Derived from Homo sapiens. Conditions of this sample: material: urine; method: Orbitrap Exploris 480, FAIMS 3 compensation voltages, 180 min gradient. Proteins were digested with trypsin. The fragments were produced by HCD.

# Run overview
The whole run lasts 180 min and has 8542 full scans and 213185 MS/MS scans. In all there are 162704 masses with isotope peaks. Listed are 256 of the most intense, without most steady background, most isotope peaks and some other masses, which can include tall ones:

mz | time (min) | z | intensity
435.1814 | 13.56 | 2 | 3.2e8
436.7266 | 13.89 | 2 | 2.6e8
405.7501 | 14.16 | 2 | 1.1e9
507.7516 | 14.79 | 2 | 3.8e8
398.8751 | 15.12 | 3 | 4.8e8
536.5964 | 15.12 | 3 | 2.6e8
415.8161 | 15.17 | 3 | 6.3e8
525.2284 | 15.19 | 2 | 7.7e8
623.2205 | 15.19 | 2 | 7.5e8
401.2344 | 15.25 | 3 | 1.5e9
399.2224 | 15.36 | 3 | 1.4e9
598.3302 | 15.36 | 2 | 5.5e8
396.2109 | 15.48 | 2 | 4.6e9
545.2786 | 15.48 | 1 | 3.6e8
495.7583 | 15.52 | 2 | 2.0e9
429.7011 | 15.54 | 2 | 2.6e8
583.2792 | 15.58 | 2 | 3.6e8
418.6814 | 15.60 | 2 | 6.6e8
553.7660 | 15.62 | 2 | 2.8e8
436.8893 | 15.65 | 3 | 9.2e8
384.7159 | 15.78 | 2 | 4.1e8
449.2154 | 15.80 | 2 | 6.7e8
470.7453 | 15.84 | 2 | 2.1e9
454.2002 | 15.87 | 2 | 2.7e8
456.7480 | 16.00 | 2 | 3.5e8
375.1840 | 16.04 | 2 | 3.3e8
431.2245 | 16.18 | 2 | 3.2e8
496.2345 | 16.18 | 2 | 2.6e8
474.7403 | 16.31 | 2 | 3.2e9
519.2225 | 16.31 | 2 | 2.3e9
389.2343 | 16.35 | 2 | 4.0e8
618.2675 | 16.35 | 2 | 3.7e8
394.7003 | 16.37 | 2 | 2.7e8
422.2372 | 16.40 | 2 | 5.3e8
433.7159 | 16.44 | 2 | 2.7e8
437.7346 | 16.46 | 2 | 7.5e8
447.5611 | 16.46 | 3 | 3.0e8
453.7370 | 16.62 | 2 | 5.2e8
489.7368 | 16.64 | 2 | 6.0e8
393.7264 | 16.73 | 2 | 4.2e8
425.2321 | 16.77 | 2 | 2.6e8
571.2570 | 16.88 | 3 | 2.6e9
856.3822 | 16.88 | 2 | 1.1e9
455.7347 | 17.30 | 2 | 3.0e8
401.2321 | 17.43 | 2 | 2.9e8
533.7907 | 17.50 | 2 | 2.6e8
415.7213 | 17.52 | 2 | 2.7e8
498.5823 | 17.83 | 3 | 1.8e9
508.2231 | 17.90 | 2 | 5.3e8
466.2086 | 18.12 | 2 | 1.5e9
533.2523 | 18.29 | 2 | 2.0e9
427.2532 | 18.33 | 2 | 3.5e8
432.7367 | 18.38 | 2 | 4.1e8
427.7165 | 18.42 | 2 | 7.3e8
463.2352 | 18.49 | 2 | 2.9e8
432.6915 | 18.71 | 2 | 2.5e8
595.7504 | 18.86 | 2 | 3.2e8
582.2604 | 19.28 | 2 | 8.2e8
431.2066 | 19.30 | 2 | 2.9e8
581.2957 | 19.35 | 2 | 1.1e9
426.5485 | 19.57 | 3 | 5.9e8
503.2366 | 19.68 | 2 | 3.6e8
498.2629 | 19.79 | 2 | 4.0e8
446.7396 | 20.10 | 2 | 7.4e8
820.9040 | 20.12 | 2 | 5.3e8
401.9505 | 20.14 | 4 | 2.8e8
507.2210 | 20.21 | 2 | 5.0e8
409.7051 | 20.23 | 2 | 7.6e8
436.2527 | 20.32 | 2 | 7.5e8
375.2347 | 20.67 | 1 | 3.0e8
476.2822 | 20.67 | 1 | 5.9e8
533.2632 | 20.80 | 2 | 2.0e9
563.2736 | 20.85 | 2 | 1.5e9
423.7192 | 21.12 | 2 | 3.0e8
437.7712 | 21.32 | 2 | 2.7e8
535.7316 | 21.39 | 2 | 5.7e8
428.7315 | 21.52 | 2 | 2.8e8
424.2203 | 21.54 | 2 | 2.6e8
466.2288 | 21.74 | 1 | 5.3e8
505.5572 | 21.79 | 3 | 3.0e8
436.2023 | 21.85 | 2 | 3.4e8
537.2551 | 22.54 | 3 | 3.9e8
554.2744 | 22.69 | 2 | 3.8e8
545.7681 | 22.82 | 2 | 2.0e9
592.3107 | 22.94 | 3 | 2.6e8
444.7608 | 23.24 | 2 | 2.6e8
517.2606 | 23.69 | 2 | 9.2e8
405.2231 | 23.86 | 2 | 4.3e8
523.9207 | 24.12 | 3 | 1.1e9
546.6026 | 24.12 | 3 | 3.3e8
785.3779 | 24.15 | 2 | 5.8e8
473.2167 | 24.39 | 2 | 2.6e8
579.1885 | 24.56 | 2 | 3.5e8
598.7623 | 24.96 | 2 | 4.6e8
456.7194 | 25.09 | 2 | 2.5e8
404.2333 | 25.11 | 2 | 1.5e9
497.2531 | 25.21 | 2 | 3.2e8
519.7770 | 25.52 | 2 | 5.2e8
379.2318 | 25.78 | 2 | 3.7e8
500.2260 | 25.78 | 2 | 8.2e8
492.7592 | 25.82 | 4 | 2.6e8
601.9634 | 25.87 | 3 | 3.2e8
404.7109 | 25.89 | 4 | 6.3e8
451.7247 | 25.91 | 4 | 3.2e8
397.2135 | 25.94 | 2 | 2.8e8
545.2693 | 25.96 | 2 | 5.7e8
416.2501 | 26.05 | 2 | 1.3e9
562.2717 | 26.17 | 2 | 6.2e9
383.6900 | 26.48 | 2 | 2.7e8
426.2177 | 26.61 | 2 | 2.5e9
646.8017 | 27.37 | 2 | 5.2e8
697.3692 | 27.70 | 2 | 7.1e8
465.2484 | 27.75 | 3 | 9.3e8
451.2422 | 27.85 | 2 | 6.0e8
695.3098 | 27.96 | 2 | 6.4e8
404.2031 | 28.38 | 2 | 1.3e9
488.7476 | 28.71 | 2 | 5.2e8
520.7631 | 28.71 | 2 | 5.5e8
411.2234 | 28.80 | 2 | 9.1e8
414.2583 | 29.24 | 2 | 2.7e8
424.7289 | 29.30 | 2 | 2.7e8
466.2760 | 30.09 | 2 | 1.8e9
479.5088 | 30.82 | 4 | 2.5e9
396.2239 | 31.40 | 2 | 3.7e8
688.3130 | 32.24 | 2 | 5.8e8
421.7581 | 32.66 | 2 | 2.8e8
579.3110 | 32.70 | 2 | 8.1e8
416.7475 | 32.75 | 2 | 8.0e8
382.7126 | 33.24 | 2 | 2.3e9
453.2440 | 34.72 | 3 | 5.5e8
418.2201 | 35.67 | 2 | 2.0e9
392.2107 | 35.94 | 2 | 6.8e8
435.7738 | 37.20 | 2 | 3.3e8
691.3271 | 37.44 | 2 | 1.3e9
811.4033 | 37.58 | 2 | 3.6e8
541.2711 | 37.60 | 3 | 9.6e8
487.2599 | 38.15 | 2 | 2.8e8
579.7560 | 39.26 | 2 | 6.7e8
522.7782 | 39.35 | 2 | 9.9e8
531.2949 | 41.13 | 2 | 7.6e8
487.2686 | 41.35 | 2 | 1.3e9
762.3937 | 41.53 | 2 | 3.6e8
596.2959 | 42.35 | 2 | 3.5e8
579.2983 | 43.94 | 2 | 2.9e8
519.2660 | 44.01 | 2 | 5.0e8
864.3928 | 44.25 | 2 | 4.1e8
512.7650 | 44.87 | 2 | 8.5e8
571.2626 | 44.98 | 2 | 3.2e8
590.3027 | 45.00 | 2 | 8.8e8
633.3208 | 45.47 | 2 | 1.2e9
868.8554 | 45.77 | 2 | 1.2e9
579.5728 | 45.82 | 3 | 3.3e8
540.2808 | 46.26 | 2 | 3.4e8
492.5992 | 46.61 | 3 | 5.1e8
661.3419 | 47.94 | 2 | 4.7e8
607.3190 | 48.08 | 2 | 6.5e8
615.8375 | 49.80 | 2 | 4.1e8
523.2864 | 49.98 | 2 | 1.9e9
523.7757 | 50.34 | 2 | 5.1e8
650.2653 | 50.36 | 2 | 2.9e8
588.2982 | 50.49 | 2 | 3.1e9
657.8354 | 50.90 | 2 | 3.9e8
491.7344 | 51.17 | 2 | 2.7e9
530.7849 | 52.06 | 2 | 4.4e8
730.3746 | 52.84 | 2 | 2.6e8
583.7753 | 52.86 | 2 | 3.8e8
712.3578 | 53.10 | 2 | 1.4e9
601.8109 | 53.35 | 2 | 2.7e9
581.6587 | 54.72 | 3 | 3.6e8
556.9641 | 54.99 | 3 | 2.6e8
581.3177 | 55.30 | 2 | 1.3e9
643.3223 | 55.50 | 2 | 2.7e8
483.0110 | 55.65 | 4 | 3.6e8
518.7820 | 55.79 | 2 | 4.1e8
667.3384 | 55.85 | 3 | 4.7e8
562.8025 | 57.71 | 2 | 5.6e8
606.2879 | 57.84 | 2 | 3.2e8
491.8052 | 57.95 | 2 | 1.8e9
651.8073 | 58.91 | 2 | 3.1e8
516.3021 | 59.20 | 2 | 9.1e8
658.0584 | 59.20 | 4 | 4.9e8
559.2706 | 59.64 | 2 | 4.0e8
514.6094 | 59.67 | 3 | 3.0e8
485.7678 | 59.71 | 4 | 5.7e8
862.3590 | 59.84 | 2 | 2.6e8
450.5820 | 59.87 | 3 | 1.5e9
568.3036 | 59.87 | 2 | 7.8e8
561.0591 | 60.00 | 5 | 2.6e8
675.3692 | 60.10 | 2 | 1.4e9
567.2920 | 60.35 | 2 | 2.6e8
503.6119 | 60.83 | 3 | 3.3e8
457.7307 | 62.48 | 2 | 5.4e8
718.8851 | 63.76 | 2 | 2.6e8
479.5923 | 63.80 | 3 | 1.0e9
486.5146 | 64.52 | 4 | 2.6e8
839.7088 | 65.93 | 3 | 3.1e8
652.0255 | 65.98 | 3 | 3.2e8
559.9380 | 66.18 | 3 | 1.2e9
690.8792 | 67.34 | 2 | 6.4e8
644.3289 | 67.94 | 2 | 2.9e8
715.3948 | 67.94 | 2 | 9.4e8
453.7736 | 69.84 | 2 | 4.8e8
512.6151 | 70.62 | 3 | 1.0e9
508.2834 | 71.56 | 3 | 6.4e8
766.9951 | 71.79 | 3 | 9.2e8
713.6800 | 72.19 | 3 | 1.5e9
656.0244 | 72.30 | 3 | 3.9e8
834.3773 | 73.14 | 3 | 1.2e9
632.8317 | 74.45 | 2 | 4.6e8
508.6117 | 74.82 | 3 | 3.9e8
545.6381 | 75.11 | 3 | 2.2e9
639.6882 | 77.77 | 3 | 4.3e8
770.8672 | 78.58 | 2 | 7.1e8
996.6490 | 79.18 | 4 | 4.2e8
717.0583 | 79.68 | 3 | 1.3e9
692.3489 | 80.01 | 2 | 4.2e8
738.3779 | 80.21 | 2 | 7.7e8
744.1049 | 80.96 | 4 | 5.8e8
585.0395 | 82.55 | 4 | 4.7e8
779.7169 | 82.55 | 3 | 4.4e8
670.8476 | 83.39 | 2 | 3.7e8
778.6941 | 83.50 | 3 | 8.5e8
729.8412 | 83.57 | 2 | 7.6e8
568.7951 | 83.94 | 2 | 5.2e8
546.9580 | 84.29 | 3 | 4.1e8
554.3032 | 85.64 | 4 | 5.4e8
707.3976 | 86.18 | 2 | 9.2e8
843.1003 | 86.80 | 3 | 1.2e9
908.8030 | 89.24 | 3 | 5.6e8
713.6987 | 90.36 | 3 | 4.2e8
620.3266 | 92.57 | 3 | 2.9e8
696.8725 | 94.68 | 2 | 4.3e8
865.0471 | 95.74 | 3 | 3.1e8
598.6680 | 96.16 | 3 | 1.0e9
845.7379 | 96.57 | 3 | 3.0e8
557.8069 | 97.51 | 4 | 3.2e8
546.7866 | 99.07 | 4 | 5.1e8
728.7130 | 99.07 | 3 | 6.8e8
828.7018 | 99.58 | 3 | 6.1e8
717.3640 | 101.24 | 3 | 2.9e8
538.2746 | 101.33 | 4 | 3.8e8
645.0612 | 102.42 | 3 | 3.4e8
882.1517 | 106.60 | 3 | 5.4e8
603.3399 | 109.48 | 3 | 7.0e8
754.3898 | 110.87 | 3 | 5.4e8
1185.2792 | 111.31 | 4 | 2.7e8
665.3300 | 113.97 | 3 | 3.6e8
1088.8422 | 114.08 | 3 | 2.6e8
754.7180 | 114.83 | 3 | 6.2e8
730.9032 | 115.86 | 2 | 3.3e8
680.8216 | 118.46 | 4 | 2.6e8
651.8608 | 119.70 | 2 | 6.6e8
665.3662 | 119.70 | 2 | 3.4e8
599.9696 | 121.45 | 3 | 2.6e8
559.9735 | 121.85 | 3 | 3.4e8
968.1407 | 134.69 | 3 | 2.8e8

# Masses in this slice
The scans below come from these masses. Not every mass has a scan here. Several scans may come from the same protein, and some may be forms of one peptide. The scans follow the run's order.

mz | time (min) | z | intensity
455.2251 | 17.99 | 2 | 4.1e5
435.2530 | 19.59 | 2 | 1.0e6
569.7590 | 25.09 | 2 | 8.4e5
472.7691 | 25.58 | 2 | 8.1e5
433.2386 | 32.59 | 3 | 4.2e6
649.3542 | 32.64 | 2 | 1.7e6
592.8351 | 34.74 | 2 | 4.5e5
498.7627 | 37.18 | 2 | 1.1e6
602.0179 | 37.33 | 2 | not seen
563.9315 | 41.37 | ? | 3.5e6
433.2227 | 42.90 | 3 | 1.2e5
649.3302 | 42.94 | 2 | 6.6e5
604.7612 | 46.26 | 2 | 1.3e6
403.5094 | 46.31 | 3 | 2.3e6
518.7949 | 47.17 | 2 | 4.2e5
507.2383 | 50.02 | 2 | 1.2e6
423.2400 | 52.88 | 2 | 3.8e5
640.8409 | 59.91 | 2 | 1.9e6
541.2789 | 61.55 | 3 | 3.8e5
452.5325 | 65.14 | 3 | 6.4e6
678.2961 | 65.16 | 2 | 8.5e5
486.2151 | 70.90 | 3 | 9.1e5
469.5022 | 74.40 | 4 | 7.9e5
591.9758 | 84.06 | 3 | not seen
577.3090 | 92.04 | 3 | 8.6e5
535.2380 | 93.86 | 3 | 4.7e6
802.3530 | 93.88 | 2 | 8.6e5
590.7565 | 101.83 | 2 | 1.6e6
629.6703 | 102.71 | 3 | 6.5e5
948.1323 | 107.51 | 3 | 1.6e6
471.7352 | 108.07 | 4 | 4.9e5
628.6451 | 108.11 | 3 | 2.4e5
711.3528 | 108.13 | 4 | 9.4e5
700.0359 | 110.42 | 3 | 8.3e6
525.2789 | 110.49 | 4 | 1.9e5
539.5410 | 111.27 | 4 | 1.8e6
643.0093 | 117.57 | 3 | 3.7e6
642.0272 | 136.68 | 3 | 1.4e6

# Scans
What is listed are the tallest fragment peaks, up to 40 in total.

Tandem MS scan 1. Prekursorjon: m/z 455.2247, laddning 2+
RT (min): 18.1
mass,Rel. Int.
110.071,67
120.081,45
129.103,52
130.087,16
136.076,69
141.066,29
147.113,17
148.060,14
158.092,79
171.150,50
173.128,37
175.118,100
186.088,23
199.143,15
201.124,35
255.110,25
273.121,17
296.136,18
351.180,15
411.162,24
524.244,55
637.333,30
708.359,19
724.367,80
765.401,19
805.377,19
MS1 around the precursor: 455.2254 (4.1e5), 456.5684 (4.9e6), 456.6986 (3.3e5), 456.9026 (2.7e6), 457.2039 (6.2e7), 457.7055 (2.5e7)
Peak identities:
| m/z | ion |
|---|---|
| 175.118 | y1+ +R |
| 524.244 | y4+ +AYD |
| 637.333 | y5+ +I |
| 724.367 | y6+ +S |
| 186.088 | b2+ +NA |
| 273.121 | b3+ +S |
| 255.110 | b3-H2O+ |
| 158.092 | a2+ |
| 173.128 | internal SI-CO |
| 201.124 | internal SI |
| 136.076 | immonium Y |
Candidate: NASIAYDR
Match confidence: very strong

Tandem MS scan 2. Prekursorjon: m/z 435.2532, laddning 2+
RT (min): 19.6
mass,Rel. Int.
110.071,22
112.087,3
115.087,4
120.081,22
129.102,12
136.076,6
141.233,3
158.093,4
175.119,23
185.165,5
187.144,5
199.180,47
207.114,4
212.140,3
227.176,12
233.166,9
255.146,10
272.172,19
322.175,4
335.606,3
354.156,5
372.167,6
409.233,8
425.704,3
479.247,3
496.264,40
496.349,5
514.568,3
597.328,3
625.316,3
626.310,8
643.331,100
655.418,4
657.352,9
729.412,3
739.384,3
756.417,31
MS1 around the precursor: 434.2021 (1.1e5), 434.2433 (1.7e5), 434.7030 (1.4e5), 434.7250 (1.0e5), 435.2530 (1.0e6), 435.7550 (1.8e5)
Peak identities:
| m/z | ion |
|---|---|
| 175.119 | y1+ +R |
| 272.172 | y2+ +P |
| 409.233 | y3+ +H |
| 496.264 | y4+ +S |
| 643.331 | y5+ +F |
| 756.417 | y6+ +L |
| 227.176 | b2+ +IL |
| 158.093 | y1-NH3+ |
| 255.146 | y2-NH3+ |
| 625.316 | y5-H2O+ |
| 626.310 | y5-NH3+ |
| 739.384 | y6-NH3+ |
| 199.180 | a2+ |
| 354.156 | internal FSH-H2O |
| 372.167 | internal FSH |
| 110.071 | immonium H |
| 112.087 | immonium R-NH3 |
| 120.081 | immonium F |
Candidate: ILFSHPR
Match confidence: very strong

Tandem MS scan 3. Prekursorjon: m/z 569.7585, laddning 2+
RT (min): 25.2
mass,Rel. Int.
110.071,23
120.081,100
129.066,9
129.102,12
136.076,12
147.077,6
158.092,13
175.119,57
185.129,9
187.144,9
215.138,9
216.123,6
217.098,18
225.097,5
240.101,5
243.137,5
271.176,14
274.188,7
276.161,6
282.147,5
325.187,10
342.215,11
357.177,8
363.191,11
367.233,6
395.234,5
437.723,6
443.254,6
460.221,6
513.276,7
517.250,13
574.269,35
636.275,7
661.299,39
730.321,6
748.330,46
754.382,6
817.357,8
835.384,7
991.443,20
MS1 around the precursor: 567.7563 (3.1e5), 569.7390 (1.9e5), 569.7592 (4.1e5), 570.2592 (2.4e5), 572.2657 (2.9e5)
Peak identities: none
Candidate: no reliable match

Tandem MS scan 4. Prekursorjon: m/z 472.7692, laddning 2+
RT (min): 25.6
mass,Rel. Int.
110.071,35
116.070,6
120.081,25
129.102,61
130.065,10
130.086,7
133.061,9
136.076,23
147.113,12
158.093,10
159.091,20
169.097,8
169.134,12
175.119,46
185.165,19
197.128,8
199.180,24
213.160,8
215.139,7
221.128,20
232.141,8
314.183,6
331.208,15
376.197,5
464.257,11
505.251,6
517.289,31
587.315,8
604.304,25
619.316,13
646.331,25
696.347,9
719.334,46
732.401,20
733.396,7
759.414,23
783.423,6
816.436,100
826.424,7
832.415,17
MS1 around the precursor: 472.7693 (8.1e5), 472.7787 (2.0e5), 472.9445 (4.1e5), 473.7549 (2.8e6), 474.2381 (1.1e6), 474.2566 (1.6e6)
Peak identities:
| m/z | ion |
|---|---|
| 175.119 | y1+ +R |
| 232.141 | y2+ +G |
| 331.208 | y3+ +V |
| 517.289 | y4+ +W |
| 646.331 | y5+ +E |
| 759.414 | y6+ +L |
| 816.436 | y7+ +G |
| 158.093 | y1-NH3+ |
| 314.183 | y3-NH3+ |
| 169.097 | b2-NH3+ |
| 464.257 | prec-NH3++ |
| 159.091 | immonium W |
Candidate: KGLEWVGR
Match confidence: very strong

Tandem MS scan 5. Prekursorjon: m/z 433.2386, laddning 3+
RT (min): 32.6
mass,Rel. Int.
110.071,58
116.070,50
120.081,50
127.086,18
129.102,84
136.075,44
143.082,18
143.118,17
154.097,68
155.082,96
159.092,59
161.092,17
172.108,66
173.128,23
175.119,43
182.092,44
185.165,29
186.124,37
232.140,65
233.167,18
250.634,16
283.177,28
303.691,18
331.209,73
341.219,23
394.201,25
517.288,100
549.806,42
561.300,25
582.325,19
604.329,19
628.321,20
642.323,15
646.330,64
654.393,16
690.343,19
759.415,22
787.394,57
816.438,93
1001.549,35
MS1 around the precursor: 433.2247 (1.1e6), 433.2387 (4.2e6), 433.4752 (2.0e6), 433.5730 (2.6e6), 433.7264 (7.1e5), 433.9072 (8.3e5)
Compared with scan 4, this peptide measures about 353.17 Da heavier. Shared peaks include scan 4's y1+, y2+, y3+, y4+, y5+, y6+ and y7+.
Peak identities:
| m/z | ion |
|---|---|
| 175.119 | y1+ +R |
| 232.140 | y2+ +G |
| 331.209 | y3+ +V |
| 517.288 | y4+ +W |
| 646.330 | y5+ +E |
| 759.415 | y6+ +L |
| 816.438 | y7+ +G |
| 1001.549 | y9+ +GK |
| 549.806 | y10++ +P |
| 250.634 | y4-NH3++ |
| 628.321 | y5-H2O+ |
| 182.092 | b2-H2O+ |
| 172.108 | a2+ |
| 127.086 | internal PG-CO |
| 155.082 | internal PG |
| 186.124 | internal GK |
| 283.177 | internal PGK |
| 582.325 | internal PGKGLE |
| 159.092 | immonium W |
Candidate: QAPGKGLEWVGR
Match confidence: very strong

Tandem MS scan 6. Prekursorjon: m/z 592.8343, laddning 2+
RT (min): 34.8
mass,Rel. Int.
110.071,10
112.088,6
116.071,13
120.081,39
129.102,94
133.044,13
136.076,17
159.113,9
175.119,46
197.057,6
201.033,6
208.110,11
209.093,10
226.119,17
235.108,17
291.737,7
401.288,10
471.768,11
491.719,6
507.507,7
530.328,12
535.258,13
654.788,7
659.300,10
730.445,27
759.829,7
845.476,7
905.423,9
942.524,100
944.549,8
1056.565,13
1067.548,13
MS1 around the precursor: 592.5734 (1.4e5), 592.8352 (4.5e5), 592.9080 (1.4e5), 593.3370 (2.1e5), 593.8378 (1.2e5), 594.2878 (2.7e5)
Peak identities:
| m/z | ion |
|---|---|
| 175.119 | y1+ +R |
| 401.288 | y3+ +LI |
| 530.328 | y4+ +E |
| 730.445 | y6+ +SL |
| 845.476 | y7+ +D |
| 942.524 | y8+ +P |
| 471.768 | y8++ |
| 1056.565 | y9+ +N |
| 226.119 | b2-NH3+ |
| 112.088 | immonium R-NH3 |
Candidate: KNPDSLELIR
Match confidence: very strong

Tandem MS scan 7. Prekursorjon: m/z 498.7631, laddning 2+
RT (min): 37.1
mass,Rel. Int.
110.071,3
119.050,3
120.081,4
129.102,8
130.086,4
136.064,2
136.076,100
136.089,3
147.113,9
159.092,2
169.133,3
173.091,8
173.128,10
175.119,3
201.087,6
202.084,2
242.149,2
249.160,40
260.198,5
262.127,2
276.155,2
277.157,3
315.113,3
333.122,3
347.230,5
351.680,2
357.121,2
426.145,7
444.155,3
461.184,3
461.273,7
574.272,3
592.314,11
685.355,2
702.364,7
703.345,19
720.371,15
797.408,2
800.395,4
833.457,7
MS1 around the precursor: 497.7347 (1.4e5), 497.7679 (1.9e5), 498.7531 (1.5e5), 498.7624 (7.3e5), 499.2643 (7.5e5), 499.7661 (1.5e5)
Peak identities:
| m/z | ion |
|---|---|
| 147.113 | y1+ +K |
| 260.198 | y2+ +L |
| 347.230 | y3+ +S |
| 461.273 | y4+ +N |
| 592.314 | y5+ +M |
| 720.371 | y6+ +Q |
| 833.457 | y7+ +L |
| 277.157 | b2+ +YL |
| 129.102 | y1-H2O+ |
| 130.086 | y1-NH3+ |
| 702.364 | y6-H2O+ |
| 703.345 | y6-NH3+ |
| 249.160 | a2+ |
| 202.084 | internal NS |
| 242.149 | internal LQ |
| 315.113 | internal MNS-H2O |
| 333.122 | internal MNS |
| 461.184 | internal QMNS |
| 136.076 | immonium Y |
Candidate: YLQMNSLK
Match confidence: very strong

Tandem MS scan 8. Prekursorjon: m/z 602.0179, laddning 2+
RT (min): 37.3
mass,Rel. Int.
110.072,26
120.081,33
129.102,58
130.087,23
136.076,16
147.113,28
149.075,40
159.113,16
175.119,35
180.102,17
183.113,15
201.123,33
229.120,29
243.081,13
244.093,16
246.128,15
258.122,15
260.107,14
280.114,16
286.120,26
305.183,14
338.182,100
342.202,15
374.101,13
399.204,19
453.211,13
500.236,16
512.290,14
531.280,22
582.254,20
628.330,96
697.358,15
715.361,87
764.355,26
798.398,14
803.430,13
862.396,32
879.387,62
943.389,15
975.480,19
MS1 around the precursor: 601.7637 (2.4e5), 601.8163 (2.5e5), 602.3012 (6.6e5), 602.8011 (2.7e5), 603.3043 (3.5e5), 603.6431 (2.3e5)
Peak identities: none
Candidate: none found

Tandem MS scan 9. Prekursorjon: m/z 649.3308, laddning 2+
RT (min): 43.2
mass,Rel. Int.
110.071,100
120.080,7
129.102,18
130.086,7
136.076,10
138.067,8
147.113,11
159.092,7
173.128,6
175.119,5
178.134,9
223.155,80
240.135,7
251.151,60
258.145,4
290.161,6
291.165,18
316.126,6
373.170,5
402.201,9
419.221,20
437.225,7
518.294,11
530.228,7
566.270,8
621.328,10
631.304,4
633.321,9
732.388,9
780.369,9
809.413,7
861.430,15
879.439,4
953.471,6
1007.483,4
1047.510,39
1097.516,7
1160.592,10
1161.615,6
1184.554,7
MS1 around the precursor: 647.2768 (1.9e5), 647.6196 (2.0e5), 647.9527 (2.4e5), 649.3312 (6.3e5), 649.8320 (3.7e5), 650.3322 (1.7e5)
Peak identities:
| m/z | ion |
|---|---|
| 147.113 | y1+ +K |
| 291.165 | y3+ +GS |
| 419.221 | y4+ +Q |
| 518.294 | y5+ +V |
| 633.321 | y6+ +D |
| 732.388 | y7+ +V |
| 861.430 | y8+ +E |
| 1047.510 | y9+ +W |
| 1160.592 | y10+ +L |
| 251.151 | b2+ +HL |
| 437.225 | b3+ +W |
| 566.270 | b4+ +E |
| 780.369 | b6+ +VD |
| 879.439 | b7+ +V |
| 1007.483 | b8+ +Q |
| 129.102 | y1-H2O+ |
| 130.086 | y1-NH3+ |
| 402.201 | y4-NH3+ |
| 223.155 | a2+ |
| 530.228 | internal WEVD |
| 110.071 | immonium H |
| 159.092 | immonium W |
Candidate: HLWEVDVQGSK
Match confidence: very strong

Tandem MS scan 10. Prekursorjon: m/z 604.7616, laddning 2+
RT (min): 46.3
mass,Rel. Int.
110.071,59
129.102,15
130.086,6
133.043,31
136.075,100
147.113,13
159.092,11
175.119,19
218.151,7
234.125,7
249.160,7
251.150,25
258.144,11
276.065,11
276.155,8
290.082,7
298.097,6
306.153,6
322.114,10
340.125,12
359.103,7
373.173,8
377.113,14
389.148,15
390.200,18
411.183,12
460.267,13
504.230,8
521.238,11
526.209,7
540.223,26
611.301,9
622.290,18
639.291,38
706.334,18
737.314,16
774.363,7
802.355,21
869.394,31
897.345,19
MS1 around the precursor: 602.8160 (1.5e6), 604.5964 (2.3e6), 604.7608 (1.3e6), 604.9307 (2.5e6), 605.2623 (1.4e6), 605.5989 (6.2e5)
Peak identities:
| m/z | ion |
|---|---|
| 175.119 | y1+ +R |
| 460.267 | y3+ +WV |
| 706.334 | y5+ +MD |
| 869.394 | y6+ +Y |
| 340.125 | b3+ +SDH |
| 322.114 | b3-H2O+ |
| 110.071 | immonium H |
| 136.075 | immonium Y |
| 159.092 | immonium W |
Candidate: SDHYMDWVR
Match confidence: very strong

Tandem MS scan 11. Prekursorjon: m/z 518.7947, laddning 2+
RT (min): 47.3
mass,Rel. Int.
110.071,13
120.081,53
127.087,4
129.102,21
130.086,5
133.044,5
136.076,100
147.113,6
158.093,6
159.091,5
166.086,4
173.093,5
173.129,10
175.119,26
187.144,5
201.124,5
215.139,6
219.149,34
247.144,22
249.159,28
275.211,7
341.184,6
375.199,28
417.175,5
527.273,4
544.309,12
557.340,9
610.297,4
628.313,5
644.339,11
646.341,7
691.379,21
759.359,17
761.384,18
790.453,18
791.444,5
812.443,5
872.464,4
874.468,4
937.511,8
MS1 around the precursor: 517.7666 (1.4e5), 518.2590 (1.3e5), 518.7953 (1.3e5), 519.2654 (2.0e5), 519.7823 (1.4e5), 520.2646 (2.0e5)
Peak identities:
| m/z | ion |
|---|---|
| 147.113 | y1+ +K |
| 275.211 | y2+ +K |
| 544.309 | y5+ +GPD |
| 691.379 | y6+ +F |
| 790.453 | y7+ +V |
| 937.511 | y8+ +F |
| 247.144 | b2+ +VF |
| 129.102 | y1-H2O+ |
| 130.086 | y1-NH3+ |
| 872.464 | b8-H2O+ |
| 219.149 | a2+ |
| 341.184 | internal PDK |
| 417.175 | internal FGPD |
| 120.081 | immonium F |
Candidate: VFVFGPDKK
Match confidence: very strong

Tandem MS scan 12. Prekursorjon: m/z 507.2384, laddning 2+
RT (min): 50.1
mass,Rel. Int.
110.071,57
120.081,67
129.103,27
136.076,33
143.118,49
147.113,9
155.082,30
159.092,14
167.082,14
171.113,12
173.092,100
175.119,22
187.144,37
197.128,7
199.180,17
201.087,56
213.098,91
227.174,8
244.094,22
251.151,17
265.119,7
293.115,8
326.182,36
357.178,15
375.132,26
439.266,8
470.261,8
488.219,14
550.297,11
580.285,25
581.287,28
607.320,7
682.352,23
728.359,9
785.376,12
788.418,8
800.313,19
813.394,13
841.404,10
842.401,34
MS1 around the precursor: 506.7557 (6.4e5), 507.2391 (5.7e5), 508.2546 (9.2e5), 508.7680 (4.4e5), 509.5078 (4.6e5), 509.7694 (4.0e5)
Peak identities:
| m/z | ion |
|---|---|
| 213.098 | y2+ +HG |
| 326.182 | y3+ +L |
| 439.266 | y4+ +I |
| 682.352 | y6+ +DQ |
| 813.394 | y7+ +M |
| 201.087 | b2+ +AE |
| 550.297 | y5-NH3+ |
| 173.092 | a2+ |
| 357.178 | internal DQI |
| 375.132 | internal MDQ |
| 470.261 | internal DQIL |
| 488.219 | internal MDQI |
| 110.071 | immonium H |
Candidate: AEMDQILHG
Match confidence: very strong

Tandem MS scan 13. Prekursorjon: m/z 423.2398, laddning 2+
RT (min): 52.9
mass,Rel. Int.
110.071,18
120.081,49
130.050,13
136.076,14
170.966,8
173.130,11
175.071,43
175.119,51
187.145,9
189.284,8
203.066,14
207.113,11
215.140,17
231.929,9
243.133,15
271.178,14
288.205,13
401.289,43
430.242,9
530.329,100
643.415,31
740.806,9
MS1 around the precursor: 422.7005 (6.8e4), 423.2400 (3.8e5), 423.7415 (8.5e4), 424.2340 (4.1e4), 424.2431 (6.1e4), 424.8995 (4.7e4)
Compared with scan 6, this peptide measures about 339.19 Da lighter. Shared peaks include scan 6's y1+, y3+ and y4+.
Peak identities:
| m/z | ion |
|---|---|
| 175.119 | y1+ +R |
| 288.205 | y2+ +I |
| 401.289 | y3+ +L |
| 530.329 | y4+ +E |
| 643.415 | y5+ +L |
| 203.066 | b2+ +DS |
| 271.178 | y2-NH3+ |
| 175.071 | a2+ |
| 215.140 | internal LE-CO |
| 243.133 | internal LE |
Candidate: DSLELIR
Match confidence: very strong

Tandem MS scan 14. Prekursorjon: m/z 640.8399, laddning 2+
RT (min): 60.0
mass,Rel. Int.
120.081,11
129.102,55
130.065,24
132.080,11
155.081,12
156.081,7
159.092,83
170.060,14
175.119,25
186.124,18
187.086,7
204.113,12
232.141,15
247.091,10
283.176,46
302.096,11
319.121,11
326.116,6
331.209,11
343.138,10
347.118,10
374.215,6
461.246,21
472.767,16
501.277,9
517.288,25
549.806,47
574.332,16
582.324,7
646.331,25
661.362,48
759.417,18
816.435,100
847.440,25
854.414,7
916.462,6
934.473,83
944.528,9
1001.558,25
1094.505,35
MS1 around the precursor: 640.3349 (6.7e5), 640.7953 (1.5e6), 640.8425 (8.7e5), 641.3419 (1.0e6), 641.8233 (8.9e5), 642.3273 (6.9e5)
Relative to scan 5, the neutral mass is about 17.03 Da lighter. The peaks in common include that scan's y2+, y3+, y4+, y5+, y6+, y7+, y9+ and y10++.
Peak identities:
| m/z | ion |
|---|---|
| 175.119 | y1+ +R |
| 232.141 | y2+ +G |
| 331.209 | y3+ +V |
| 517.288 | y4+ +W |
| 646.331 | y5+ +E |
| 759.417 | y6+ +L |
| 816.435 | y7+ +G |
| 944.528 | y8+ +K |
| 472.767 | y8++ |
| 1001.558 | y9+ +G |
| 501.277 | y9++ |
| 549.806 | y10++ +P |
| 155.081 | a2+ |
| 186.124 | internal GK |
| 283.176 | internal PGK |
| 582.324 | internal PGKGLE |
| 159.092 | immonium W |
Candidate: [-17.0265]-QAPGKGLEWVGR
Match confidence: very strong

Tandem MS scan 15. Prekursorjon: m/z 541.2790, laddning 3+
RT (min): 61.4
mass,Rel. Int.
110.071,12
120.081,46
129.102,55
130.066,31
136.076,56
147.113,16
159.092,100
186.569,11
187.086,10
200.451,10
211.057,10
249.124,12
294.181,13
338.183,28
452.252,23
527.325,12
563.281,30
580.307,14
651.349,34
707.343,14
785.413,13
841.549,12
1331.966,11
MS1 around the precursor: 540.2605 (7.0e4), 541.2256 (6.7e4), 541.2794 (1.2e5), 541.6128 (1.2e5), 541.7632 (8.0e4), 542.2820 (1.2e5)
Peak identities:
| m/z | ion |
|---|---|
| 147.113 | y1+ +K |
| 294.181 | y2+ +F |
| 452.252 | y4+ +GT |
| 580.307 | y5+ +Q |
| 651.349 | y6+ +A |
| 527.325 | b5+ |
| 785.413 | b7+ +EE |
| 129.102 | y1-H2O+ |
| 563.281 | y5-NH3+ |
| 249.124 | internal TF |
| 120.081 | immonium F |
| 159.092 | immonium W |
Candidate: LDKVAEEWAQGTFK
Match confidence: very strong

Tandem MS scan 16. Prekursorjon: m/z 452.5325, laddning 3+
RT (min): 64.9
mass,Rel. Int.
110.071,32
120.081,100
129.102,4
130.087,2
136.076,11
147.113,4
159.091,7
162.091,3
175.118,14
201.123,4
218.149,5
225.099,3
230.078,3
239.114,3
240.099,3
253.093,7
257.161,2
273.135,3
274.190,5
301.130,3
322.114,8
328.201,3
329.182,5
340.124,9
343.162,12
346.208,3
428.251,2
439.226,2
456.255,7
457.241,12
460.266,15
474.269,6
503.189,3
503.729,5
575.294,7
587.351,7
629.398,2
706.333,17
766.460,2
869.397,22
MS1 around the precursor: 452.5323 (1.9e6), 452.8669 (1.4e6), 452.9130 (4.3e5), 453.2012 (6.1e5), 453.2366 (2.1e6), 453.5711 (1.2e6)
Compared with scan 10, this peptide measures about 147.07 Da heavier. Shared peaks include scan 10's y1+, y3+, y5+ and y6+.
Peak identities:
| m/z | ion |
|---|---|
| 175.118 | y1+ +R |
| 274.190 | y2+ +V |
| 460.266 | y3+ +W |
| 575.294 | y4+ +D |
| 706.333 | y5+ +M |
| 869.397 | y6+ +Y |
| 503.729 | y7++ +H |
| 257.161 | y2-NH3+ |
| 225.099 | internal DH-CO |
| 253.093 | internal DH |
| 273.135 | internal HY-CO |
| 301.130 | internal HY |
| 322.114 | internal SDH-H2O |
| 340.124 | internal SDH |
| 503.189 | internal SDHY |
| 110.071 | immonium H |
| 120.081 | immonium F |
| 136.076 | immonium Y |
| 159.091 | immonium W |
Candidate: FSDHYMDWVR
Match confidence: very strong

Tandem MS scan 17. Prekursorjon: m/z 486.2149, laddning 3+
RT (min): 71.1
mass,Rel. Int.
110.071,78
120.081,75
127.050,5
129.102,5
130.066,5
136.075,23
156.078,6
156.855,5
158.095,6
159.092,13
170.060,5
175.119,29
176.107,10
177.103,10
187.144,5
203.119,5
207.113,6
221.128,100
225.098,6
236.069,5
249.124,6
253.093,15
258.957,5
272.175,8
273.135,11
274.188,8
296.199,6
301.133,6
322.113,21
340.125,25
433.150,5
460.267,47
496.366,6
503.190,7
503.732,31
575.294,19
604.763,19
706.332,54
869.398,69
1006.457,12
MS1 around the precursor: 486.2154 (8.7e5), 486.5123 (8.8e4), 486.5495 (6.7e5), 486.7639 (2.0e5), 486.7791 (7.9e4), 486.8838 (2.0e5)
Against scan 16, the neutral mass is about 101.05 Da heavier. The peaks in common include scan 16's y1+, y2+, y3+, y4+, y5+, y6+ and y7++.
Peak identities:
| m/z | ion |
|---|---|
| 175.119 | y1+ +R |
| 274.188 | y2+ +V |
| 460.267 | y3+ +W |
| 575.294 | y4+ +D |
| 706.332 | y5+ +M |
| 869.398 | y6+ +Y |
| 1006.457 | y7+ +H |
| 503.732 | y7++ |
| 604.763 | y9++ +SD |
| 249.124 | b2+ +TF |
| 221.128 | a2+ |
| 225.098 | internal DH-CO |
| 253.093 | internal DH |
| 273.135 | internal HY-CO |
| 301.133 | internal HY |
| 322.113 | internal SDH-H2O |
| 340.125 | internal SDH |
| 503.190 | internal SDHY |
| 110.071 | immonium H |
| 120.081 | immonium F |
| 136.075 | immonium Y |
| 159.092 | immonium W |
Candidate: TFSDHYMDWVR
Match confidence: very strong

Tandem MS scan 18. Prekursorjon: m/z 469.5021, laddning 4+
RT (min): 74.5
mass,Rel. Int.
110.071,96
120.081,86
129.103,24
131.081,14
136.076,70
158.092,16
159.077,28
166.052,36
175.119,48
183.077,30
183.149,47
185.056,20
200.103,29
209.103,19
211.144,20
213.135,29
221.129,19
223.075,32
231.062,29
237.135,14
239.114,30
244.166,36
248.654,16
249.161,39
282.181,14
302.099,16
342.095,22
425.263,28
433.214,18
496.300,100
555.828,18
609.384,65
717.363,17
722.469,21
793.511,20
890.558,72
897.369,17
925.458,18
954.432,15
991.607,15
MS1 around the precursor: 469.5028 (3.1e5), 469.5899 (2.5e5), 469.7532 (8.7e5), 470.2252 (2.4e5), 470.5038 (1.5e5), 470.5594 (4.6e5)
Peak identities:
| m/z | ion |
|---|---|
| 175.119 | y1+ +R |
| 425.263 | y3+ +HL |
| 213.135 | y3++ |
| 496.300 | y4+ +A |
| 248.654 | y4++ |
| 609.384 | y5+ +L |
| 722.469 | y6+ +L |
| 793.511 | y7+ +A |
| 890.558 | y8+ +P |
| 991.607 | y9+ +T |
| 200.103 | b2+ +AQ |
| 158.092 | y1-NH3+ |
| 555.828 | y10-H2O++ |
| 183.077 | b2-NH3+ |
| 717.363 | b14-NH3++ |
| 209.103 | internal AH |
| 231.062 | internal DD |
| 237.135 | internal VH |
| 239.114 | internal HT |
| 282.181 | internal PAL |
| 302.099 | internal DDA |
| 110.071 | immonium H |
| 120.081 | immonium F |
Candidate: AQDDAFVHTPALLAHLR
Match confidence: very strong

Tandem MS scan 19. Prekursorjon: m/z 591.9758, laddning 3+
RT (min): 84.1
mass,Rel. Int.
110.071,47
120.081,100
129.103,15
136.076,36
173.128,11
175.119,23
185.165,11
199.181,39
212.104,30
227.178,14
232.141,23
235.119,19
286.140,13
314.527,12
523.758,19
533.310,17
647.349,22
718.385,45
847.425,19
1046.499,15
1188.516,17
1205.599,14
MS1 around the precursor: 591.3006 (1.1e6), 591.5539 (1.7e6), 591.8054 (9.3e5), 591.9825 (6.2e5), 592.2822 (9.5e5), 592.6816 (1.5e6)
Peak identities:
| m/z | ion |
|---|---|
| 175.119 | y1+ +R |
| 232.141 | y2+ +G |
| 533.310 | y5+ +TTV |
| 647.349 | y6+ +N |
| 718.385 | y7+ +A |
| 847.425 | y8+ +E |
| 1205.599 | y11+ +PNF |
| 227.178 | b2+ +LL |
| 199.181 | a2+ |
| 212.104 | internal PN |
| 286.140 | internal LGD |
| 120.081 | immonium F |
Candidate: LLGDVAPNFEANTTVGR
Match confidence: very strong

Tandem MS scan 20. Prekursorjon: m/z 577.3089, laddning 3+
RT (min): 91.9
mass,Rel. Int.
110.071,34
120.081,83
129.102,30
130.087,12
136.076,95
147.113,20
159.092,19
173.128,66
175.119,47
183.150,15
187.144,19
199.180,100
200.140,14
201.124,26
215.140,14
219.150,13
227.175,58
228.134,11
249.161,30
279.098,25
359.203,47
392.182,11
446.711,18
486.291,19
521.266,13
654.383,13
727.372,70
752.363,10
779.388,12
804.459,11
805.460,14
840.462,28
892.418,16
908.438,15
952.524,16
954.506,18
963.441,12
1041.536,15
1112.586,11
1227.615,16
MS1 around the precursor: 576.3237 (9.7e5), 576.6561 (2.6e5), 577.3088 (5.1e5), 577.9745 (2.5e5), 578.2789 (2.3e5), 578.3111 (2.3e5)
Peak identities:
| m/z | ion |
|---|---|
| 175.119 | y1+ +R |
| 359.203 | y3+ +PS |
| 727.372 | y7+ |
| 840.462 | y8+ +L |
| 954.506 | y9+ +N |
| 1041.536 | y10+ +S |
| 521.266 | y10++ |
| 1112.586 | y11+ +A |
| 1227.615 | y12+ +D |
| 752.363 | y14++ +IY |
| 227.175 | b2+ +LL |
| 199.180 | a2+ |
| 200.140 | internal NL-CO |
| 228.134 | internal NL |
| 279.098 | internal YD |
| 392.182 | internal IYD |
| 136.076 | immonium Y |
Candidate: LLIYDASNLET[-18.0106]GVPSR
Match confidence: weak
Alternatives: LLIYDASNLE[-18.0106]TGVPSR (very weak)
The site of the modification is ambiguous.

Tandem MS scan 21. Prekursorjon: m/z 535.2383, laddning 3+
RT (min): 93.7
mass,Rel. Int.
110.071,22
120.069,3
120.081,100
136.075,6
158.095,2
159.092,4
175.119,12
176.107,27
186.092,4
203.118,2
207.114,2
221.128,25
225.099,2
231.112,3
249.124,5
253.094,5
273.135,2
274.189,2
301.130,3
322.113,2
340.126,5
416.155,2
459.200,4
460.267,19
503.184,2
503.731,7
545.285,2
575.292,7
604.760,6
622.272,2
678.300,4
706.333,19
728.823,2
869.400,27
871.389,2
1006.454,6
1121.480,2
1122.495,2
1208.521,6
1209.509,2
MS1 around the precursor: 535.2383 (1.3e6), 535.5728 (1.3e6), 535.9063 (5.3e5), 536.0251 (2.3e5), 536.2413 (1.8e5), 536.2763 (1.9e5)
Relative to scan 17, this peptide measures about 147.07 Da heavier. The peaks in common include that scan's y2+, y3+, y4+, y5+, y6+, y7+, y7++ and y9++.
Peak identities:
| m/z | ion |
|---|---|
| 175.119 | y1+ +R |
| 274.189 | y2+ +V |
| 460.267 | y3+ +W |
| 575.292 | y4+ +D |
| 706.333 | y5+ +M |
| 869.400 | y6+ +Y |
| 1006.454 | y7+ +H |
| 503.731 | y7++ |
| 1121.480 | y8+ +D |
| 1208.521 | y9+ +S |
| 604.760 | y9++ |
| 678.300 | y10++ +F |
| 728.823 | y11++ +T |
| 249.124 | b2+ +FT |
| 158.095 | y1-NH3+ |
| 231.112 | b2-H2O+ |
| 221.128 | a2+ |
| 225.099 | internal DH-CO |
| 253.094 | internal DH |
| 273.135 | internal HY-CO |
| 301.130 | internal HY |
| 322.113 | internal SDH-H2O |
| 340.126 | internal SDH |
| 416.155 | internal DHY |
| 110.071 | immonium H |
| 120.081 | immonium F |
| 136.075 | immonium Y |
| 159.092 | immonium W |
Candidate: FTFSDHYMDWVR
Match confidence: very strong

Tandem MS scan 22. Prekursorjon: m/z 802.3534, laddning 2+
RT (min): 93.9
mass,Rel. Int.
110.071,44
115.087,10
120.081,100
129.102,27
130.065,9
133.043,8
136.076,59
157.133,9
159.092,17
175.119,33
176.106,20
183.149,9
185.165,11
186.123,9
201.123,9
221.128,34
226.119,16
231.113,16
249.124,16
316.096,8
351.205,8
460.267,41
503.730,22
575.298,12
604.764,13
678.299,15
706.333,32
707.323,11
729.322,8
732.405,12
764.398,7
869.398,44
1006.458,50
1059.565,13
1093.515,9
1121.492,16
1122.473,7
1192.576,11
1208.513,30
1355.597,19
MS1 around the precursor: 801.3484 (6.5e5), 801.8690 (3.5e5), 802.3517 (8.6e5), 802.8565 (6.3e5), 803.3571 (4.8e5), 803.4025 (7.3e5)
The same neutral mass as scan 21, in a different charge state and at about the same time. Shared peaks include scan 21's y5+, y6+, y7+, y7++, y8+, y9+, y9++ and y10++.
Peak identities:
| m/z | ion |
|---|---|
| 175.119 | y1+ +R |
| 460.267 | y3+ +WV |
| 575.298 | y4+ +D |
| 706.333 | y5+ +M |
| 869.398 | y6+ +Y |
| 1006.458 | y7+ +H |
| 503.730 | y7++ |
| 1121.492 | y8+ +D |
| 1208.513 | y9+ +S |
| 604.764 | y9++ |
| 1355.597 | y10+ +F |
| 678.299 | y10++ |
| 249.124 | b2+ +FT |
| 231.113 | b2-H2O+ |
| 221.128 | a2+ |
| 110.071 | immonium H |
| 120.081 | immonium F |
| 136.076 | immonium Y |
| 159.092 | immonium W |
Candidate: FTFSDHYMDWVR
Match confidence: very strong

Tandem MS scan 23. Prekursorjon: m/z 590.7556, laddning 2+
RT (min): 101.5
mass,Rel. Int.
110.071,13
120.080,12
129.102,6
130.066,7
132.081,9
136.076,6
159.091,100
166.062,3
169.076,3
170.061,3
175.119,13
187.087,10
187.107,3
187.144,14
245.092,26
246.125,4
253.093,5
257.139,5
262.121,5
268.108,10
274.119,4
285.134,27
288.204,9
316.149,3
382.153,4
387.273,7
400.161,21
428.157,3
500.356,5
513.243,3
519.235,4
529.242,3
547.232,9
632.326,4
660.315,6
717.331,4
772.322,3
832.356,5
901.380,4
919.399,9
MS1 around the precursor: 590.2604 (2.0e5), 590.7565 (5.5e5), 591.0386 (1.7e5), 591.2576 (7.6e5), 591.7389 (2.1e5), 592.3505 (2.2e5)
Peak identities:
| m/z | ion |
|---|---|
| 262.121 | y2+ +WG |
| 285.134 | b2+ +FH |
| 400.161 | b3+ +D |
| 547.232 | b4+ +F |
| 660.315 | b5+ +L |
| 717.331 | b6+ +G |
| 832.356 | b7+ +D |
| 919.399 | b8+ +S |
| 382.153 | b3-H2O+ |
| 901.380 | b8-H2O+ |
| 257.139 | a2+ |
| 519.235 | a4+ |
| 246.125 | internal SW-CO |
| 253.093 | internal HD |
| 274.119 | internal SW |
| 513.243 | internal HDFL |
| 110.071 | immonium H |
| 120.080 | immonium F |
| 159.091 | immonium W |
Candidate: FHDFLGDSWG
Match confidence: very strong

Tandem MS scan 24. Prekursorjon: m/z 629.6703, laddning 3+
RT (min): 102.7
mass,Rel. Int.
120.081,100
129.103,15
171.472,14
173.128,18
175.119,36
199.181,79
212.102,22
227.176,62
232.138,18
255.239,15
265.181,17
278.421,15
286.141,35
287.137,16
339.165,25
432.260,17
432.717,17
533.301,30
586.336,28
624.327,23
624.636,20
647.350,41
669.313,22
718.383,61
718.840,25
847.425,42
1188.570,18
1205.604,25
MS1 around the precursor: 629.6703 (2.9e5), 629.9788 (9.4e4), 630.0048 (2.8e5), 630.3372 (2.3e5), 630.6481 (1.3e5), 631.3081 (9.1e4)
Compared with scan 19, this peptide measures about 113.08 Da heavier. Recurring here: scan 19's b2+, y1+, y2+, y5+, y6+, y7+, y8+ and y11+.
Peak identities:
| m/z | ion |
|---|---|
| 175.119 | y1+ +R |
| 232.138 | y2+ +G |
| 432.260 | y4+ +TV |
| 533.301 | y5+ +T |
| 647.350 | y6+ +N |
| 718.383 | y7+ +A |
| 847.425 | y8+ +E |
| 1205.604 | y11+ +PNF |
| 227.176 | b2+ +LL |
| 1188.570 | y11-NH3+ |
| 199.181 | a2+ |
| 212.102 | internal PN |
| 286.141 | internal LGD |
| 287.137 | internal ANT |
| 120.081 | immonium F |
Candidate: LLLGDVAPNFEANTTVGR
Match confidence: very strong

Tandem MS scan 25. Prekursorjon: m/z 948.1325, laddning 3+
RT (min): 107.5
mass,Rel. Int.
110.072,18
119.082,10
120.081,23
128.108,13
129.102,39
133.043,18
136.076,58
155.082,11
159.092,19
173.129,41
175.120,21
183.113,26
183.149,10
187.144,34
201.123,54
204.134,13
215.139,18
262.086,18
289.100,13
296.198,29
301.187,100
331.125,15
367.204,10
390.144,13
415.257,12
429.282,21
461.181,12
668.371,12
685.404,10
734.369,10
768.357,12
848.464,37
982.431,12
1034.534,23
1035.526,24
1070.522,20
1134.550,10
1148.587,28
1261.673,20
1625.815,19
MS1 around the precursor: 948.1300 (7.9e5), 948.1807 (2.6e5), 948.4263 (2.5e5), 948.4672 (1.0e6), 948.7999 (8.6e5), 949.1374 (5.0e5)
Peak identities:
| m/z | ion |
|---|---|
| 204.134 | y2+ +GK |
| 301.187 | y3+ +P |
| 429.282 | y4+ +K |
| 685.404 | y6+ +QQ |
| 848.464 | y7+ +Y |
| 1034.534 | y8+ +W |
| 1148.587 | y9+ +N |
| 1261.673 | y10+ +L |
| 1625.815 | y13+ +SNY |
| 1070.522 | y18++ |
| 1134.550 | y19++ +Q |
| 201.123 | b2+ +VT |
| 415.257 | b4+ +IT |
| 129.102 | y1-H2O+ |
| 668.371 | y6-NH3+ |
| 183.113 | b2-H2O+ |
| 296.198 | b3-H2O+ |
| 173.129 | a2+ |
| 155.082 | internal PG |
| 187.144 | internal TI-CO |
| 215.139 | internal TI |
| 262.086 | internal TC[+57.0215] |
| 331.125 | internal SQD |
| 390.144 | internal TC[+57.0215]Q |
| 461.181 | internal TC[+57.0215]QA |
| 133.043 | immonium C(cam) |
| 136.076 | immonium Y |
| 159.092 | immonium W |
Candidate: VTITC[+57.0215]QASQDISNYLNWYQQKPGK
Match confidence: very strong

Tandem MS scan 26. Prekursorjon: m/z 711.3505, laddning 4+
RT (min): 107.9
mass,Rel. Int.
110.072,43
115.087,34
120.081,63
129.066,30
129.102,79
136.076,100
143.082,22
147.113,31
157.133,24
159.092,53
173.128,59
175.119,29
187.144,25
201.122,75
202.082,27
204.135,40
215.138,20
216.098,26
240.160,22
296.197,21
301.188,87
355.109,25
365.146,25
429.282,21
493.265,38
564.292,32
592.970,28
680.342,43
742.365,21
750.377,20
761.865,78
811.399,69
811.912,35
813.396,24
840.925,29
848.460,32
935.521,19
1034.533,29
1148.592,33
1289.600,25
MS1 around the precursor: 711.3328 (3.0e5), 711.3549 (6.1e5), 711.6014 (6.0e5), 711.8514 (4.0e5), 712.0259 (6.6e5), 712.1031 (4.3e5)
Same neutral mass as scan 25, in a different charge state and at about the same time. Shared peaks include scan 25's b2+, y2+, y3+, y4+, y7+, y8+ and y9+.
Peak identities:
| m/z | ion |
|---|---|
| 147.113 | y1+ +K |
| 204.135 | y2+ +G |
| 301.188 | y3+ +P |
| 429.282 | y4+ +K |
| 848.460 | y7+ +YQQ |
| 1034.533 | y8+ +W |
| 1148.592 | y9+ +N |
| 813.396 | y13++ |
| 201.122 | b2+ +VT |
| 129.102 | y1-H2O+ |
| 296.197 | b3-H2O+ |
| 173.128 | a2+ |
| 365.146 | internal SNY |
| 136.076 | immonium Y |
| 159.092 | immonium W |
Candidate: VTITC[+57.0215]QASQDISNYLNWYQQKPGK
Match confidence: strong

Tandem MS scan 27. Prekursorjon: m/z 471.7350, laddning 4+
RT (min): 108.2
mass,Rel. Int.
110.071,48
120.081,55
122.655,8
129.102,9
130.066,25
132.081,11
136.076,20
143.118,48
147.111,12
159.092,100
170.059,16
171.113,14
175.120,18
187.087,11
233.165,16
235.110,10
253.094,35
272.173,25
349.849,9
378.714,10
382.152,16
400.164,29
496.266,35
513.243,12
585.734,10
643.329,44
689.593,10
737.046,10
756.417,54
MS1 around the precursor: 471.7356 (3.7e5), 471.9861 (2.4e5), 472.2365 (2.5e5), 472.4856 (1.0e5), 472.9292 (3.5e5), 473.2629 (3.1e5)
Compared with scan 2, this peptide measures about 1014.42 Da heavier. The peaks in common include that scan's y1+, y2+, y4+, y5+ and y6+.
Peak identities:
| m/z | ion |
|---|---|
| 175.120 | y1+ +R |
| 272.173 | y2+ +P |
| 496.266 | y4+ +SH |
| 643.329 | y5+ +F |
| 756.417 | y6+ +L |
| 378.714 | y6++ |
| 253.094 | b2+ +HD |
| 400.164 | b3+ +F |
| 513.243 | b4+ +L |
| 382.152 | b3-H2O+ |
| 143.118 | internal LG-CO |
| 171.113 | internal LG |
| 235.110 | internal FS |
| 110.071 | immonium H |
| 120.081 | immonium F |
| 159.092 | immonium W |
Candidate: HDFLGDSWGILFSHPR
Match confidence: very strong

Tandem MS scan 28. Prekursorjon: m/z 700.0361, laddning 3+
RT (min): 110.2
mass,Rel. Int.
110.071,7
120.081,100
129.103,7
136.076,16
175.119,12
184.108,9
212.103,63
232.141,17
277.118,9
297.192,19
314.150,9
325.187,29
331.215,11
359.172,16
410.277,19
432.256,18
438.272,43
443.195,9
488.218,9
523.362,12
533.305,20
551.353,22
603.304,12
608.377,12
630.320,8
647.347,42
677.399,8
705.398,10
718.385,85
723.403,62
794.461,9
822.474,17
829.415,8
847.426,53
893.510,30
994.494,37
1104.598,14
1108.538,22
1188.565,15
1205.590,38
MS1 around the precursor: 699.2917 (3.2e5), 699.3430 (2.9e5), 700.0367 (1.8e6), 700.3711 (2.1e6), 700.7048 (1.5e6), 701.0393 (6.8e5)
Against scan 24, the neutral mass is about 211.10 Da heavier. The peaks in common include that scan's y1+, y2+, y4+, y5+, y6+, y7+, y8+ and y11+. Moved by the same mass: that scan's b2+ to 438.272 (b5+ here).
Peak identities:
| m/z | ion |
|---|---|
| 175.119 | y1+ +R |
| 232.141 | y2+ +G |
| 432.256 | y4+ +TV |
| 533.305 | y5+ +T |
| 647.347 | y6+ +N |
| 718.385 | y7+ +A |
| 847.426 | y8+ +E |
| 994.494 | y9+ +F |
| 1108.538 | y10+ +N |
| 1205.590 | y11+ +P |
| 603.304 | y11++ |
| 212.103 | b3+ +PGG |
| 325.187 | b4+ +L |
| 438.272 | b5+ +L |
| 551.353 | b6+ +L |
| 608.377 | b7+ +G |
| 723.403 | b8+ +D |
| 822.474 | b9+ +V |
| 893.510 | b10+ +A |
| 1104.598 | b12+ +PN |
| 630.320 | y6-NH3+ |
| 829.415 | y8-H2O+ |
| 1188.565 | y11-NH3+ |
| 705.398 | b8-H2O+ |
| 184.108 | a3+ |
| 297.192 | a4+ |
| 410.277 | a5+ |
| 523.362 | a6+ |
| 277.118 | internal FE |
| 359.172 | internal PNF |
| 488.218 | internal PNFE |
| 120.081 | immonium F |
Candidate: PGGLLLGDVAPNFEANTTVGR
Match confidence: very strong

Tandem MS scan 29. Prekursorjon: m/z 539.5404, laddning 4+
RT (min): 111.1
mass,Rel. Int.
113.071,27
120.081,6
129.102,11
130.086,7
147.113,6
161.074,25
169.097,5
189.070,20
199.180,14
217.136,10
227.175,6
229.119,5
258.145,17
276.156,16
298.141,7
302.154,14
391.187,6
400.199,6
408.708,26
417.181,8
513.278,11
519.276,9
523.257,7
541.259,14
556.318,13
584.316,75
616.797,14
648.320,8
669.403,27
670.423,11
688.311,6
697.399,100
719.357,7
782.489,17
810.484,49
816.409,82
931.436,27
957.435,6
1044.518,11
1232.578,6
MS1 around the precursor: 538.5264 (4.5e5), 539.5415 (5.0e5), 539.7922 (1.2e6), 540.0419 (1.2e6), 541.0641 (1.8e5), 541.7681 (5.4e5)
Peak identities:
| m/z | ion |
|---|---|
| 147.113 | y1+ +K |
| 276.156 | y2+ +E |
| 391.187 | y3+ +D |
| 519.276 | y4+ +K |
| 648.320 | y5+ +E |
| 719.357 | y6+ +A |
| 816.409 | y7+ +P |
| 408.708 | y7++ |
| 931.436 | y8+ +D |
| 1044.518 | y9+ +L |
| 1232.578 | y11+ +GM |
| 616.797 | y11++ |
| 513.278 | b4+ |
| 584.316 | b5+ +A |
| 697.399 | b6+ +I |
| 810.484 | b7+ +L |
| 556.318 | b10++ +LGM |
| 129.102 | y1-H2O+ |
| 130.086 | y1-NH3+ |
| 258.145 | y2-H2O+ |
| 669.403 | a6+ |
| 782.489 | a7+ |
| 161.074 | internal GM-CO |
| 169.097 | internal PA |
| 189.070 | internal GM |
| 199.180 | internal IL-CO |
| 227.175 | internal IL |
| 229.119 | internal LD |
| 298.141 | internal PAE |
| 302.154 | internal LGM |
| 417.181 | internal GMLD |
| 541.259 | internal PAEKD |
Candidate: NRELAILLGMLDPAEKDEK
Match confidence: very strong

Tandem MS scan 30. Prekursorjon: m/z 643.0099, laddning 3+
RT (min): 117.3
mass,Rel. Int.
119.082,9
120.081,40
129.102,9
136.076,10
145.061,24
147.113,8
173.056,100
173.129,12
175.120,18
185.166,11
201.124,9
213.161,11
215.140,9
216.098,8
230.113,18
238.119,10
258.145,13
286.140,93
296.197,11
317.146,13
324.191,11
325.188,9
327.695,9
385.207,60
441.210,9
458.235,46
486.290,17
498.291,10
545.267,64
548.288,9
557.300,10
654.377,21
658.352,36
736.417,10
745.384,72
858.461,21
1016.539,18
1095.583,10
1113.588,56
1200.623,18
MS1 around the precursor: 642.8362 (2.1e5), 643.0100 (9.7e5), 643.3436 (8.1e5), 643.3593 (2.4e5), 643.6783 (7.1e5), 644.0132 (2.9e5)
Peak identities: none
Candidate: no confident match

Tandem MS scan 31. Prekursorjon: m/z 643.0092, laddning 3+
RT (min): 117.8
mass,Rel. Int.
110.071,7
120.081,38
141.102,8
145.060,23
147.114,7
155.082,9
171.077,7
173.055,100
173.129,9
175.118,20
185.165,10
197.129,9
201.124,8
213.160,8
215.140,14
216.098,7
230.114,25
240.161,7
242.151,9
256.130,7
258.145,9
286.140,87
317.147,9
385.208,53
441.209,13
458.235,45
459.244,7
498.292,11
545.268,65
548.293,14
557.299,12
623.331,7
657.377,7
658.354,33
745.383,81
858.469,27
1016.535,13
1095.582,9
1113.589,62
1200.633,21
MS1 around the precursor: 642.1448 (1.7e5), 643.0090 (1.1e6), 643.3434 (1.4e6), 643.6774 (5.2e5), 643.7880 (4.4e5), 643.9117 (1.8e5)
Peak identities: none
Candidate: not identified

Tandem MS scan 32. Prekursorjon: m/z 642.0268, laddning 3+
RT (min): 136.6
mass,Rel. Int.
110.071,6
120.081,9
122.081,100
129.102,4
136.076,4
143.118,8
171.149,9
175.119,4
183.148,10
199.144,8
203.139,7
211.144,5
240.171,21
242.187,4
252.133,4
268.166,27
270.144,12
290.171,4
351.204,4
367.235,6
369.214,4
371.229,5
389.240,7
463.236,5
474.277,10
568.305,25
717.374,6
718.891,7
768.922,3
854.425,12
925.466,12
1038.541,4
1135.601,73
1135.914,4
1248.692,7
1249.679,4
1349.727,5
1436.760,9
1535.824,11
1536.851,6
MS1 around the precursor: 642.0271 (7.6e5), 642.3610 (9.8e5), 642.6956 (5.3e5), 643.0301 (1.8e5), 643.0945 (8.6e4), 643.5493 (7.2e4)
Peak identities:
| m/z | ion |
|---|---|
| 717.374 | y13++ |
| 129.102 | b2++ +KK |
| 1135.601 | b10+ |
| 568.305 | b10++ |
| 1248.692 | b11+ +I |
| 1436.760 | b13+ +ST |
| 718.891 | b13++ |
| 242.187 | y2-H2O+ |
| 240.171 | b2-NH3+ |
| 474.277 | b4-NH3+ |
| 371.229 | internal AVSL |
| 120.081 | immonium F |
Candidate: KKFSAVSLC[+57.0215]NISTEVLK
Match confidence: moderate

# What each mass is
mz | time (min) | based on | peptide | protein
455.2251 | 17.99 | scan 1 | NASIAYDR | ASL
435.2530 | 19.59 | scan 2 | ILFSHPR | PRDX6
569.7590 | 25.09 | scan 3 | not assigned | -
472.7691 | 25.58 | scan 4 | KGLEWVGR | IGHV3-72 (or a close relative)
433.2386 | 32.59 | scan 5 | QAPGKGLEWVGR | IGHV3-72 (or a close relative)
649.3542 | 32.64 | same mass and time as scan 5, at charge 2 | QAPGKGLEWVGR | IGHV3-72 (or a close relative)
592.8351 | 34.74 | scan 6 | KNPDSLELIR | ASL
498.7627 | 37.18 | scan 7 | YLQMNSLK | IGHV3-72 (or a close relative)
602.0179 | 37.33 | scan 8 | not assigned | -
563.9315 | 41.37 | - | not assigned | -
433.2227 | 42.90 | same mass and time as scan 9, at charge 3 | HLWEVDVQGSK | ASL
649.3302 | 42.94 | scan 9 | HLWEVDVQGSK | ASL
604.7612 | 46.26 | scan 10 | SDHYMDWVR | IGHV3-72
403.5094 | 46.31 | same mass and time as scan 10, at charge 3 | SDHYMDWVR | IGHV3-72
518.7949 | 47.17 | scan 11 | VFVFGPDKK | PRDX6
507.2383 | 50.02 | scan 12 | AEMDQILHG | ASL
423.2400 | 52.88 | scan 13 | DSLELIR | ASL
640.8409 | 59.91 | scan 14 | [-17.0265]-QAPGKGLEWVGR | IGHV3-72 (or a close relative)
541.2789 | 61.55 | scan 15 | LDKVAEEWAQGTFK | ASL
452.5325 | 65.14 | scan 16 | FSDHYMDWVR | IGHV3-72
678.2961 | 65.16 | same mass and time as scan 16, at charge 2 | FSDHYMDWVR | IGHV3-72
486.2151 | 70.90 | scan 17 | TFSDHYMDWVR | IGHV3-72
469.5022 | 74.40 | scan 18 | AQDDAFVHTPALLAHLR | B3GNT8
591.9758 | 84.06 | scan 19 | LLGDVAPNFEANTTVGR | PRDX6
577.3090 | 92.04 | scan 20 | LLIYDASNLET[-18.0106]GVPSR (site uncertain) | IGKV1-33
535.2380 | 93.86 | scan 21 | FTFSDHYMDWVR | IGHV3-72
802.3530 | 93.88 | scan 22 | FTFSDHYMDWVR | IGHV3-72
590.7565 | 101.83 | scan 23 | FHDFLGDSWG | PRDX6
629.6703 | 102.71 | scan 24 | LLLGDVAPNFEANTTVGR | PRDX6
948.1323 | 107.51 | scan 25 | VTITC[+57.0215]QASQDISNYLNWYQQKPGK | IGKV1-33
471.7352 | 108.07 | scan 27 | HDFLGDSWGILFSHPR | PRDX6
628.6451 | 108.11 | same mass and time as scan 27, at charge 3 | HDFLGDSWGILFSHPR | PRDX6
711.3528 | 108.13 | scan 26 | VTITC[+57.0215]QASQDISNYLNWYQQKPGK | IGKV1-33
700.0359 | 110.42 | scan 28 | PGGLLLGDVAPNFEANTTVGR | PRDX6
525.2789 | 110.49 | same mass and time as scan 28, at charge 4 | PGGLLLGDVAPNFEANTTVGR | PRDX6
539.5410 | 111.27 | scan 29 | NRELAILLGMLDPAEKDEK | PRDX6
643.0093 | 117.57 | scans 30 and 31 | not assigned | -
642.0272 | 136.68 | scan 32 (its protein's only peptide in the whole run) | KKFSAVSLC[+57.0215]NISTEVLK (uncertain) | MYRIP, if the peptide is right (rests on one peptide)

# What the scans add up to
- Scans 1, 6, 9, 12, 13 and 15: 6 peptides of Argininosuccinate lyase (ASL, P04424). These scans cover residues 25-43, 58-80 and 288-297 of its 464 residues.
- Scans 2, 11, 19, 23, 24, 27, 28 and 29: 8 peptides of Peroxiredoxin-6 (PRDX6, P30041). These scans cover residues 2-22, 25-41, 107-125 and 134-142 of its 224 residues.
- Scans 4, 5, 7, 10, 14, 16, 17, 21 and 22: 7 peptides of Immunoglobulin heavy variable 3-72 (IGHV3-72, A0A0B4J1Y9). These scans cover residues 46-69 and 101-108 of its 119 residues. 3 of the peptides could also come from a close relative.
- Scans 20, 25 and 26: 2 peptides of Immunoglobulin kappa variable 1-33 (IGKV1-33, P01594). These scans cover residues 41-64 and 68-83 of its 117 residues.